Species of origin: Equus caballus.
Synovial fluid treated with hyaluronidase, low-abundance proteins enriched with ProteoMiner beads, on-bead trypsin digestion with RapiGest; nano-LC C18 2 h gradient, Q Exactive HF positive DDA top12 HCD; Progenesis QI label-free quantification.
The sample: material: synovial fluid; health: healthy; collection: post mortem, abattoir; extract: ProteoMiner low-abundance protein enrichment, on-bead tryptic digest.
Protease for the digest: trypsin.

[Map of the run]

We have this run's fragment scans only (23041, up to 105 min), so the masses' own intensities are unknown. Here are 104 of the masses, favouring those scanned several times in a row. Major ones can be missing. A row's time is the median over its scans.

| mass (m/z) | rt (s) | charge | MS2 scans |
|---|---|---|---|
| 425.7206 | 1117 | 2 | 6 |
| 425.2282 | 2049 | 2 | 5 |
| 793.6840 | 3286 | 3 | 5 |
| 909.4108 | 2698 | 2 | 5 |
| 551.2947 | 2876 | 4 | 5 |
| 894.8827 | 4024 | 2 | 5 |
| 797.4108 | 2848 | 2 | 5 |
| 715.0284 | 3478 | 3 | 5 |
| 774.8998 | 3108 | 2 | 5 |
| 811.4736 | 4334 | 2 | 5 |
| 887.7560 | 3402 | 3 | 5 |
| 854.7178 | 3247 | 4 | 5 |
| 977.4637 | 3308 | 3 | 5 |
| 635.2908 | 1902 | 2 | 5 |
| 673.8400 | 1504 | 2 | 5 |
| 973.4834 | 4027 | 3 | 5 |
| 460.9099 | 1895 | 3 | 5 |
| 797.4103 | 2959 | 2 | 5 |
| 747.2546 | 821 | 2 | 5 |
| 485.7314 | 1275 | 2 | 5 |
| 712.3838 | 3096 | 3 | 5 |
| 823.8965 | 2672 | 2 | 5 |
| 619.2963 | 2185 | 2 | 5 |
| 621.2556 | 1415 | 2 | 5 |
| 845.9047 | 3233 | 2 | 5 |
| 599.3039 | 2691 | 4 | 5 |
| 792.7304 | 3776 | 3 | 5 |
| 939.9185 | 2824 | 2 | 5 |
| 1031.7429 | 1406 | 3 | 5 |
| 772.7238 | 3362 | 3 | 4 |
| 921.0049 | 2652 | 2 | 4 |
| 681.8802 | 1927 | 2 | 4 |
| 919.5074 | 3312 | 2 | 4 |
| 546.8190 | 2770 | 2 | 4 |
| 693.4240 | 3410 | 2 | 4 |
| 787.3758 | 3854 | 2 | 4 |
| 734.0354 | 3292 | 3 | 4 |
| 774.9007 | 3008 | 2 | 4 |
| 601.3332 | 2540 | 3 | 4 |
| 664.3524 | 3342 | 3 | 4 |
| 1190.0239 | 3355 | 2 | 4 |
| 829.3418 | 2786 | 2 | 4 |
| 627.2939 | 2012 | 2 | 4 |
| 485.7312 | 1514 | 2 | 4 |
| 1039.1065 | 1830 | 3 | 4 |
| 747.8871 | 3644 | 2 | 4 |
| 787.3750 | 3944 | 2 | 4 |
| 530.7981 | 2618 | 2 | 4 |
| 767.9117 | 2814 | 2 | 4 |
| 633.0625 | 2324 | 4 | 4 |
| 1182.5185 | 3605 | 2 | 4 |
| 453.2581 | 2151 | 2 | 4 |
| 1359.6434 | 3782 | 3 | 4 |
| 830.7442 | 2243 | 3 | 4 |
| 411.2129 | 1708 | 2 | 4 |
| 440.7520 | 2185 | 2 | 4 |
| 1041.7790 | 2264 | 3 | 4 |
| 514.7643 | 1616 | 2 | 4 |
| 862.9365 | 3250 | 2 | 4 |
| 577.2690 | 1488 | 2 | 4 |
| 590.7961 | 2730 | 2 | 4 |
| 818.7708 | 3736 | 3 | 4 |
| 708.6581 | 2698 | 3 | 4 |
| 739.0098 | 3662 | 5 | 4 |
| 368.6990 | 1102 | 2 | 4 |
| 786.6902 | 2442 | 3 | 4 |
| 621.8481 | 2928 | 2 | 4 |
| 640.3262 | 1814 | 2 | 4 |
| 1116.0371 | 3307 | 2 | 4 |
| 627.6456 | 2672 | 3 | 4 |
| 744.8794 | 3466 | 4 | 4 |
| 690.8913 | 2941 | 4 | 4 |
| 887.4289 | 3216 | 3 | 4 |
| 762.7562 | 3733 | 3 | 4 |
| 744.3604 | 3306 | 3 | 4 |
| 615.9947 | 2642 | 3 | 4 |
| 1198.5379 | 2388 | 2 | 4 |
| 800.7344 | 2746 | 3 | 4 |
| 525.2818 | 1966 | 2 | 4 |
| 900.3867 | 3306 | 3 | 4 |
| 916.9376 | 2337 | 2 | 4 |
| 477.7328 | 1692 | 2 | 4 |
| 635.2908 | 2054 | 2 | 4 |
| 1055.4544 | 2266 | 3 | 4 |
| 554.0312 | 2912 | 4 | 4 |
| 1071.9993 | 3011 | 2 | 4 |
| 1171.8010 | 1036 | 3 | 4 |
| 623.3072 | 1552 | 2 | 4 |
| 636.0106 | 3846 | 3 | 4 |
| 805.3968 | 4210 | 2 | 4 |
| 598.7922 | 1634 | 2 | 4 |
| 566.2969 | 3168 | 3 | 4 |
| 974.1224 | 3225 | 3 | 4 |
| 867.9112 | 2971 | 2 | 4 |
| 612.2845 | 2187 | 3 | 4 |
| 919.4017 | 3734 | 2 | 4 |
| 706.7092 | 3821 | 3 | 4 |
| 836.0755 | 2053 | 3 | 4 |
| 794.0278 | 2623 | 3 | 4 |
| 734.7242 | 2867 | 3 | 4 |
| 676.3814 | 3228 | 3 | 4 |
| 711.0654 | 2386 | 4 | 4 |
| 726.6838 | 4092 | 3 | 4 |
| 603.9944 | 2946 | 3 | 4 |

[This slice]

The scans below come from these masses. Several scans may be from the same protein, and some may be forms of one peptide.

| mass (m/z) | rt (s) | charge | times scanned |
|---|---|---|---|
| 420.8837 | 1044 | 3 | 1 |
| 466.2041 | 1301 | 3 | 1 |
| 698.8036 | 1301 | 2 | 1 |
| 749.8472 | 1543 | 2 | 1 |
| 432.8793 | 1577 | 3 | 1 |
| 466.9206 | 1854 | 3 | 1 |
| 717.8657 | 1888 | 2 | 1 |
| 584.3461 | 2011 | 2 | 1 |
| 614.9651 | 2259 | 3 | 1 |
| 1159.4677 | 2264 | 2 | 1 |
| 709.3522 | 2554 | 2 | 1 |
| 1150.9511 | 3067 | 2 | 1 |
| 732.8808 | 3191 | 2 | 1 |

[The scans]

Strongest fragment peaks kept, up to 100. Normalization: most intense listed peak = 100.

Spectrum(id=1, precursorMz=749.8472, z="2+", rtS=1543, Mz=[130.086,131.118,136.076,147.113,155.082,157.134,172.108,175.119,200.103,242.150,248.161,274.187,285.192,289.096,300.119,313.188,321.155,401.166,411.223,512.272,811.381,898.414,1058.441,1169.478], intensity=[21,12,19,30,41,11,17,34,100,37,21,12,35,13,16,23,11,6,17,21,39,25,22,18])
Rank 1: AGALQC[Carbamidomethyl]SPSDTYTK
Chance of being right: 0.99
Protein: Talin 1 (TLN1, A0A9L0T6A2)
Explained peaks: 130.09 [y1-NH3], 136.08 [immonium Y], 147.11 [y1], 172.11 [a3], 200.10 [b3], 242.15 [int. LQ], 248.16 [y2], 285.19 [a4], 289.10 [int. QC[Carbamidomethyl]], 300.12 [int. PSD], 313.19 [b4], 401.17 [int. PSDT], 411.22 [y3], 512.27 [y4], 811.38 [y7], 898.41 [y8], 1058.44 [y9], 1169.48 [y10-NH3]

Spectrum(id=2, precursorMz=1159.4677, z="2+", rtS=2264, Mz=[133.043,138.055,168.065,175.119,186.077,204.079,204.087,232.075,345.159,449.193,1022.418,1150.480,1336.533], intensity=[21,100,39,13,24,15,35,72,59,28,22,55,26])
Rank 1: C[Carbamidomethyl]ALEDETYADGAETEVDC[Carbamidomethyl]NR
Chance of being right: 0.90
Protein: Follistatin-related protein 1 (FSTL1, A0A5F5PUZ2)
Explained peaks: 133.04 [a1], 175.12 [y1], 204.08 [a2], 232.08 [b2], 345.16 [b3], 449.19 [y3], 1022.42 [y8], 1150.48 [y10], 1336.53 [y12]

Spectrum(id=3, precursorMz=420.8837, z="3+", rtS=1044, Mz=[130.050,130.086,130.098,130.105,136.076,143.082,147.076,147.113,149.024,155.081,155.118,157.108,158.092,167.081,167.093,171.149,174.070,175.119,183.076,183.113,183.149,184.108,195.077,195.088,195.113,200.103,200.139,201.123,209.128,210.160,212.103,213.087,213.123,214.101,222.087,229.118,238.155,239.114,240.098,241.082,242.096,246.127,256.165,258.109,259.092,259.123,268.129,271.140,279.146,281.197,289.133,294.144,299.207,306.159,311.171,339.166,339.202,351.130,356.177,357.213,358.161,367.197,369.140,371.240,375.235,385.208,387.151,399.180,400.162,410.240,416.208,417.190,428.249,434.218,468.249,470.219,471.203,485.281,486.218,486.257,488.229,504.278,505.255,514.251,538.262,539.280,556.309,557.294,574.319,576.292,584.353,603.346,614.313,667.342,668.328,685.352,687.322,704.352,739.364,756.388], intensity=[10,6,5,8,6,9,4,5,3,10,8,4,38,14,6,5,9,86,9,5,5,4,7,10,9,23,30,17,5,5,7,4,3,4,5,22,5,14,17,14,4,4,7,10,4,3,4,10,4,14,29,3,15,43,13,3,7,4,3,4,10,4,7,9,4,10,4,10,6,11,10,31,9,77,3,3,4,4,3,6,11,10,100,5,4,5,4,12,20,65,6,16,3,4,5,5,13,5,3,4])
Rank 1: AKVEEQAAQMR
Chance of being right: 0.99
Protein: Apolipoprotein E (APOE, F6VBP9)
Explained peaks: 143.08 [int. AA], 157.11 [y1-H2O], 158.09 [y1-NH3], 175.12 [y1], 183.11 [b2-NH3], 200.10 [int. QA], 200.14 [b2], 201.12 [int. VE-CO], 229.12 [int. VE], 240.10 [int. EQ-H2O], 241.08 [int. EE-H2O], 258.11 [int. EQ], 259.09 [int. EE], 271.14 [int. QAA], 281.20 [b3-H2O], 289.13 [y2-NH3], 299.21 [b3], 306.16 [y2], 339.20 [int. KVE-H2O], 357.21 [int. KVE], 358.16 [int. VEE], 369.14 [int. EEQ-H2O], 387.15 [int. EEQ], 410.24 [b4-H2O], 416.21 [y3-H2O], 417.19 [y3-NH3], 428.25 [b4], 434.22 [y3], 486.22 [int. VEEQ], 486.26 [int. KVEE], 488.23 [y4-NH3], 505.26 [y4], 539.28 [b5-H2O], 557.29 [b5], 576.29 [y5], 667.34 [b6-H2O], 668.33 [b6-NH3], 685.35 [b6], 687.32 [y6-NH3], 704.35 [y6], 739.36 [b7-NH3], 756.39 [b7]

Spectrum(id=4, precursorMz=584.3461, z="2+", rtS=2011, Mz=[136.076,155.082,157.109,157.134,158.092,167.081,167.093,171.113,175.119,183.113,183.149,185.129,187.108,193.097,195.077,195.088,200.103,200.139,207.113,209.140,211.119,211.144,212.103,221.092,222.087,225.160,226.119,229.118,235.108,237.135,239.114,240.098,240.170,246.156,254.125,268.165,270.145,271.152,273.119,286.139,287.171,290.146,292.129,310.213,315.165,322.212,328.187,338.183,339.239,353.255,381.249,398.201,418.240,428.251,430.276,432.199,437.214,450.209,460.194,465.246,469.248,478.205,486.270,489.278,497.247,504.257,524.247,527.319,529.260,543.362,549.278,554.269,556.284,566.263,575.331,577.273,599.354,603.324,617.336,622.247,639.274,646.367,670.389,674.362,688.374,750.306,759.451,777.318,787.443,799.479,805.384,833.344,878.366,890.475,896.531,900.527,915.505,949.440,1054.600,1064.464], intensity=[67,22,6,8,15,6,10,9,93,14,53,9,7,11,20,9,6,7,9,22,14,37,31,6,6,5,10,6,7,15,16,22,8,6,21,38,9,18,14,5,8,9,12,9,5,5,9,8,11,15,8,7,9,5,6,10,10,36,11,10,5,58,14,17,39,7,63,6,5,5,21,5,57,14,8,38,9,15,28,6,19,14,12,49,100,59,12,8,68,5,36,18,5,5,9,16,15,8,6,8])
Rank 1: LGPLVAQAATAR
Chance of being right: 0.99
Protein: Apolipoprotein E (APOE, F6VBP9)
Explained peaks: 157.11 [y1-H2O], 158.09 [y1-NH3], 171.11 [b2], 175.12 [y1], 240.17 [a3], 246.16 [y2], 268.17 [b3], 310.21 [int. PLV], 315.17 [int. AATA], 353.26 [a4], 381.25 [b4], 418.24 [y4], 489.28 [y5], 617.34 [y6], 688.37 [y7], 787.44 [y8], 900.53 [y9], 1054.60 [y11]

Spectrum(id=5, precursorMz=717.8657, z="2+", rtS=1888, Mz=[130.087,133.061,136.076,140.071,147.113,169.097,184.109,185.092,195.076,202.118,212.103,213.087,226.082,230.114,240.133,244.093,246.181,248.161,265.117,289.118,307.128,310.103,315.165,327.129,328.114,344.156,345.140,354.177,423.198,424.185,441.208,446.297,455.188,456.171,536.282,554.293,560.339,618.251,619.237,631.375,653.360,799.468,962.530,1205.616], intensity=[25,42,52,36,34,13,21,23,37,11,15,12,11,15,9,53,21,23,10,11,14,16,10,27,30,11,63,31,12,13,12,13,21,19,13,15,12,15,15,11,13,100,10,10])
Rank 1: QTDQYPAANSLVK
Chance of being right: 0.99
Protein: Adiponectin B (ADIB, A0A3B0ITF5)
Explained peaks: 130.09 [y1-NH3], 136.08 [immonium Y], 147.11 [y1], 169.10 [int. PA], 202.12 [a2], 212.10 [b2-H2O], 213.09 [b2-NH3], 230.11 [b2], 240.13 [int. PAA], 244.09 [int. DQ], 246.18 [y2], 315.17 [int. NSL], 327.13 [b3-H2O], 328.11 [b3-NH3], 344.16 [int. AANS], 345.14 [b3], 354.18 [int. PAAN], 441.21 [int. PAANS], 446.30 [y4], 455.19 [b4-H2O], 456.17 [b4-NH3], 554.29 [int. PAANSL], 560.34 [y5], 618.25 [b5-H2O], 619.24 [b5-NH3], 631.38 [y6], 799.47 [y8], 962.53 [y9], 1205.62 [y11]

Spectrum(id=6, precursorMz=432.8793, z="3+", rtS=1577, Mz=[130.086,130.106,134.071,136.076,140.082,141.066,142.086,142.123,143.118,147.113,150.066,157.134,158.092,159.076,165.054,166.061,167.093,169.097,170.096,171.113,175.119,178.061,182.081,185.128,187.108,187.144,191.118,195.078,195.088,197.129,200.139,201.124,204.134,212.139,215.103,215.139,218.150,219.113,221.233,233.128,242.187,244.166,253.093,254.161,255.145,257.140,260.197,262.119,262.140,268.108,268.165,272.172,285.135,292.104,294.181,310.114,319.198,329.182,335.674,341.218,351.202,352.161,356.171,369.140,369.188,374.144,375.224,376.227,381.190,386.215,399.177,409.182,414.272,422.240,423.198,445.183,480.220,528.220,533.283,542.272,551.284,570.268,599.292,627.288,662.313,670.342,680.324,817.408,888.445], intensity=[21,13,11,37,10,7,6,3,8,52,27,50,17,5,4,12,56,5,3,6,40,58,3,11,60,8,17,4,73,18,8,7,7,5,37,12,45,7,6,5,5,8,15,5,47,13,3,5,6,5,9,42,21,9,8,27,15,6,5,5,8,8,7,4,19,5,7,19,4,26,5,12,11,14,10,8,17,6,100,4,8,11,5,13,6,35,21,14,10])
Rank 1: GHDVAFHFNPR
Chance of being right: 0.99
Protein: Galectin (LGALS3, A0A3Q2GXQ7)
Explained peaks: 158.09 [y1-NH3], 167.09 [a2], 175.12 [y1], 195.09 [b2], 254.16 [y2-H2O], 255.15 [y2-NH3], 272.17 [y2], 292.10 [b3-H2O], 310.11 [b3], 335.67 [y5++], 352.16 [int. HDV], 356.17 [int. AFH], 369.19 [y3-NH3], 381.19 [a4], 386.22 [y3], 399.18 [int. HFN], 409.18 [b4], 423.20 [int. HDVA], 480.22 [b5], 533.28 [y4], 599.29 [a6], 627.29 [b6], 670.34 [y5], 817.41 [y6], 888.45 [y7]

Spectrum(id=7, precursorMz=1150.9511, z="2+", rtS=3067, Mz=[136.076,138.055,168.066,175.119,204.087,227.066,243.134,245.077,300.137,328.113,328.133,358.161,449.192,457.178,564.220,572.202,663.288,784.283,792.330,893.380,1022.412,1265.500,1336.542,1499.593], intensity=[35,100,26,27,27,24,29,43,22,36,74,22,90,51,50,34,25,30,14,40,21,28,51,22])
Compared with scan 2, this peptide measures about 17.03 Da lighter. Shared peaks include scan 2's y1, y3, y8 and y12. Shifted by that mass: scan 2's b3 to 328.13.
Rank 1: C[Pyro-carbamidomethyl]ALEDETYADGAETEVDC[Carbamidomethyl]NR
Chance of being right: 0.70
Protein: Follistatin-related protein 1 (FSTL1, A0A5F5PUZ2), if the peptide is right
Explained peaks: 136.08 [immonium Y], 175.12 [y1], 227.07 [int. ED-H2O], 243.13 [int. LE], 245.08 [int. ED], 300.14 [a3], 328.13 [b3], 358.16 [int. LED], 449.19 [y3], 457.18 [b4], 564.22 [y4], 572.20 [b5], 663.29 [y5], 784.28 [b7-H2O], 792.33 [y6], 893.38 [y7], 1022.41 [y8], 1265.50 [y11], 1336.54 [y12], 1499.59 [y13]

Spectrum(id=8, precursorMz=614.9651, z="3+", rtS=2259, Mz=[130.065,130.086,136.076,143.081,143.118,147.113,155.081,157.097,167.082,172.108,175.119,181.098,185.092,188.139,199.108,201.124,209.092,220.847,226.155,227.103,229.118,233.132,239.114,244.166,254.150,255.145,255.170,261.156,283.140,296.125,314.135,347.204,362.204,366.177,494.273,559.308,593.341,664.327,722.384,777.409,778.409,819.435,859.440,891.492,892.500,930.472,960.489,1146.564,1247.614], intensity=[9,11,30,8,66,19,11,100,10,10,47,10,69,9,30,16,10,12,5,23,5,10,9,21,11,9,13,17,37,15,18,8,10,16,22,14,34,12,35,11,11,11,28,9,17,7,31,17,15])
Rank 1: SPEPGQTWTHEVFTAR
Chance of being right: 0.99
Protein: AHNAK nucleoprotein (AHNAK, A0A3Q2HJF2)
Explained peaks: 155.08 [int. PG], 157.10 [a2], 167.08 [b2-H2O], 175.12 [y1], 185.09 [b2], 199.11 [int. PE-CO], 201.12 [int. EV-CO], 209.09 [int. PE-H2O], 227.10 [int. PE], 229.12 [int. EV], 239.11 [int. TH], 283.14 [int. PGQ], 296.13 [b3-H2O], 314.14 [b3], 347.20 [y3], 366.18 [int. HEV], 494.27 [y4], 593.34 [y5], 722.38 [y6], 859.44 [y7], 960.49 [y8], 1146.56 [y9], 1247.61 [y10]

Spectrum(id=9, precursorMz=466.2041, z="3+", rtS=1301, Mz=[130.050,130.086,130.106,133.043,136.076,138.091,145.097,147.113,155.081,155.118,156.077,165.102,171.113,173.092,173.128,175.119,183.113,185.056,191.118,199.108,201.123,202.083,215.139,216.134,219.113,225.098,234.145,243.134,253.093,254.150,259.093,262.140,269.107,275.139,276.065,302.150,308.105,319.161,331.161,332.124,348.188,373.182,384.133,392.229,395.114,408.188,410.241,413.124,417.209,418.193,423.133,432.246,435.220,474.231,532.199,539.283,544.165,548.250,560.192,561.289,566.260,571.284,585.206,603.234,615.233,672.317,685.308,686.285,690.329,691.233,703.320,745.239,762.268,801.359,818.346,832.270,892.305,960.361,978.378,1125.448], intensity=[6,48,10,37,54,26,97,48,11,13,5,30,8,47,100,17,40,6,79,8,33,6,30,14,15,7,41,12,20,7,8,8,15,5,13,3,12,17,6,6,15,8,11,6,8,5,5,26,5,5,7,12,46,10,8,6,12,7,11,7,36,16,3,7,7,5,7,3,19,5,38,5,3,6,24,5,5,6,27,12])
Rank 1: VTAFC[Carbamidomethyl]DHMSNSK
Chance of being right: 0.99
Protein: Adiponectin B (ADIB, A0A3B0ITF5)
Explained peaks: 130.09 [y1-NH3], 133.04 [immonium C(cam)], 147.11 [y1], 173.13 [a2], 183.11 [b2-H2O], 201.12 [b2], 216.13 [y2-H2O], 234.15 [y2], 254.15 [b3-H2O], 331.16 [y3-NH3], 348.19 [y3], 384.13 [int. DHM], 413.12 [int. C[Carbamidomethyl]DH], 417.21 [y4-H2O], 418.19 [y4-NH3], 423.13 [int. FC[Carbamidomethyl]D], 435.22 [y4], 544.17 [int. C[Carbamidomethyl]DHM], 548.25 [y5-H2O], 560.19 [int. FC[Carbamidomethyl]DH], 566.26 [y5], 685.31 [y6-H2O], 703.32 [y6], 818.35 [y7], 960.36 [y8-H2O], 978.38 [y8], 1125.45 [y9]

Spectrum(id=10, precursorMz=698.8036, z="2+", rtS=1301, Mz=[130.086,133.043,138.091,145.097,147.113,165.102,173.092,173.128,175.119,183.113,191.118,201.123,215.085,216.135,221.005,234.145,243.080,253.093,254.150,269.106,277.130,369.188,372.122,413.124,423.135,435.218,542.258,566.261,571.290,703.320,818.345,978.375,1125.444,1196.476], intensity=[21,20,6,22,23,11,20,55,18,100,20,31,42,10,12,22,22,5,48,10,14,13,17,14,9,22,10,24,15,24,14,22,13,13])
Same neutral mass as scan 9, at another charge and at about the same time. The peaks in common include that scan's y1, y2, y4, y5, y6, y7, y8 and y9.
Rank 1: VTAFC[Carbamidomethyl]DHMSNSK
Chance of being right: 0.99
Protein: Adiponectin B (ADIB, A0A3B0ITF5)
Explained peaks: 130.09 [y1-NH3], 133.04 [immonium C(cam)], 145.10 [int. TA-CO], 147.11 [y1], 173.09 [int. TA], 173.13 [a2], 183.11 [b2-H2O], 201.12 [b2], 216.14 [y2-H2O], 234.15 [y2], 253.09 [int. DH], 254.15 [b3-H2O], 269.11 [int. HM], 413.12 [int. C[Carbamidomethyl]DH], 423.14 [int. FC[Carbamidomethyl]D], 435.22 [y4], 566.26 [y5], 703.32 [y6], 818.35 [y7], 978.38 [y8], 1125.44 [y9], 1196.48 [y10]

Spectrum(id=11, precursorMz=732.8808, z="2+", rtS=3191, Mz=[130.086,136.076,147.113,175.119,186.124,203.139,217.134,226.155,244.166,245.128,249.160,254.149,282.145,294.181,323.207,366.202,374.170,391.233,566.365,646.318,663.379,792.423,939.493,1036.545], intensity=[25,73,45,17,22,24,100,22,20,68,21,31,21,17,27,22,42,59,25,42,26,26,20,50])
Rank 1: [Gln->pyro-Glu]-QAVFPFESGKPFK
Chance of being right: 0.99
Protein: Galectin (LGALS3, A0A3Q2GXQ7)
Explained peaks: 130.09 [y1-NH3], 147.11 [y1], 254.15 [a3], 282.15 [b3], 294.18 [y2], 374.17 [int. PFE], 391.23 [y3], 646.32 [int. PFESGK], 663.38 [y6], 792.42 [y7], 939.49 [y8], 1036.55 [y9]

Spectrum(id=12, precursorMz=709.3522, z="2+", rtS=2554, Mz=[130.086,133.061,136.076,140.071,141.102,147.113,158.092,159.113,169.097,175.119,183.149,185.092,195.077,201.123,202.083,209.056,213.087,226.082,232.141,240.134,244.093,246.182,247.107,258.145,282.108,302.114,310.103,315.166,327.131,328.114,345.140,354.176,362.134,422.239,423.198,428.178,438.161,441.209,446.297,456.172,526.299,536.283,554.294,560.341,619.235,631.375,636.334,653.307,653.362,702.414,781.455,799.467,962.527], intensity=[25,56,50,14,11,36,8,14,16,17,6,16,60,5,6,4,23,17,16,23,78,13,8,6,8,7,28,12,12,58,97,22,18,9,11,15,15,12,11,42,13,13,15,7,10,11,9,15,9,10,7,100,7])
Against scan 5, this peptide measures about 17.03 Da lighter. Recurring here: scan 5's y1, y2, y4, y5, y6, y8 and y9. Shifted by that mass: scan 5's b2 to 213.09, b3 to 328.11.
Rank 1: [Gln->pyro-Glu]-QTDQYPAANSLVK
Chance of being right: 0.99
Protein: Adiponectin B (ADIB, A0A3B0ITF5)
Explained peaks: 130.09 [y1-NH3], 136.08 [immonium Y], 141.10 [int. PA-CO], 147.11 [y1], 169.10 [int. PA], 185.09 [a2], 195.08 [b2-H2O], 201.12 [int. SL], 202.08 [int. NS], 213.09 [b2], 240.13 [int. PAA], 244.09 [int. DQ], 246.18 [y2], 310.10 [b3-H2O], 315.17 [int. NSL], 327.13 [int. TDQ-H2O], 328.11 [b3], 345.14 [int. TDQ], 354.18 [int. PAAN], 428.18 [a4], 438.16 [b4-H2O], 441.21 [int. PAANS], 446.30 [y4], 456.17 [b4], 554.29 [int. PAANSL], 560.34 [y5], 619.24 [b5], 631.38 [y6], 702.41 [y7], 781.46 [y8-H2O], 799.47 [y8], 962.53 [y9]

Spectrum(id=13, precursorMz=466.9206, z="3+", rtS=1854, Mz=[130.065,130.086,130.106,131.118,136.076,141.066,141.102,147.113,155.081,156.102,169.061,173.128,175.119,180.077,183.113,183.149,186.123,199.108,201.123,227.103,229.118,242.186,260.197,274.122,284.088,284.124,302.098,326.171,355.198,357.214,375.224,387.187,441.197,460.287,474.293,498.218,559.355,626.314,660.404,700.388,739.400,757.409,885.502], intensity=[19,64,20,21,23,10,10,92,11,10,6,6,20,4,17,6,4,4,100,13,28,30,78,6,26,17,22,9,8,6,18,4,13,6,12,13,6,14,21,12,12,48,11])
Rank 1: VEGDLKGPEVDLK
Chance of being right: 0.50
Next best: VEGDLKGPEVDIK (0.50)
The I/L forms fit the peaks equally well.
Protein: AHNAK nucleoprotein (AHNAK, A0A3Q2HJF2)
Explained peaks (first sequence): 130.09 [y1-NH3], 147.11 [y1], 155.08 [int. GP], 186.12 [int. KG], 199.11 [int. PE-CO], 201.12 [a2], 227.10 [int. PE], 229.12 [b2], 242.19 [y2-H2O], 260.20 [y2], 284.09 [int. EGD-H2O], 284.12 [int. GPE], 302.10 [int. EGD], 326.17 [int. PEV], 357.21 [y3-H2O], 375.22 [y3], 441.20 [int. PEVD], 474.29 [y4], 700.39 [y6], 739.40 [y7-H2O], 757.41 [y7], 885.50 [y8]

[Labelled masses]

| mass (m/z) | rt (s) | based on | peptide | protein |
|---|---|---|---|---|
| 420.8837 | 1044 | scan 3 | AKVEEQAAQMR | APOE |
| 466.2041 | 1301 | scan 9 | VTAFC[Carbamidomethyl]DHMSNSK | ADIB |
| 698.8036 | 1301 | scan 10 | VTAFC[Carbamidomethyl]DHMSNSK | ADIB |
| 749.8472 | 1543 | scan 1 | AGALQC[Carbamidomethyl]SPSDTYTK | TLN1 |
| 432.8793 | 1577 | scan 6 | GHDVAFHFNPR | LGALS3 |
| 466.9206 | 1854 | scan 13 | VEGDLKGPEVDLK (I or L uncertain) | AHNAK |
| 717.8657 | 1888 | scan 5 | QTDQYPAANSLVK | ADIB |
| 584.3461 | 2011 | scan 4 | LGPLVAQAATAR | APOE |
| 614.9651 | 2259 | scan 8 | SPEPGQTWTHEVFTAR | AHNAK |
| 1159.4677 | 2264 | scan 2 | C[Carbamidomethyl]ALEDETYADGAETEVDC[Carbamidomethyl]NR | FSTL1 |
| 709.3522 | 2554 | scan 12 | [Gln->pyro-Glu]-QTDQYPAANSLVK | ADIB |
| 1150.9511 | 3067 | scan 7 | C[Pyro-carbamidomethyl]ALEDETYADGAETEVDC[Carbamidomethyl]NR (uncertain) | FSTL1, if the peptide is right |
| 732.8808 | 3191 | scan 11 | [Gln->pyro-Glu]-QAVFPFESGKPFK | LGALS3 |

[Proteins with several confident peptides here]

- Scans 3 and 4: 2 peptides of Apolipoprotein E (APOE, F6VBP9). These scans cover residues 196-207 and 245-255 of its 303 residues.
- Scans 5, 9, 10 and 12: 2 peptides of Adiponectin B (ADIB, A0A3B0ITF5). These scans cover residues 145-157 and 207-218 of its 263 residues.
- Scans 6 and 11: 2 peptides of Galectin (LGALS3, A0A3Q2GXQ7). These scans cover residues 278-288 and 313-325 of its 376 residues.
- Scans 8 and 13: 2 peptides of AHNAK nucleoprotein (AHNAK, A0A3Q2HJF2). These scans cover residues 94-109 and 2849-2861 of its 5885 residues.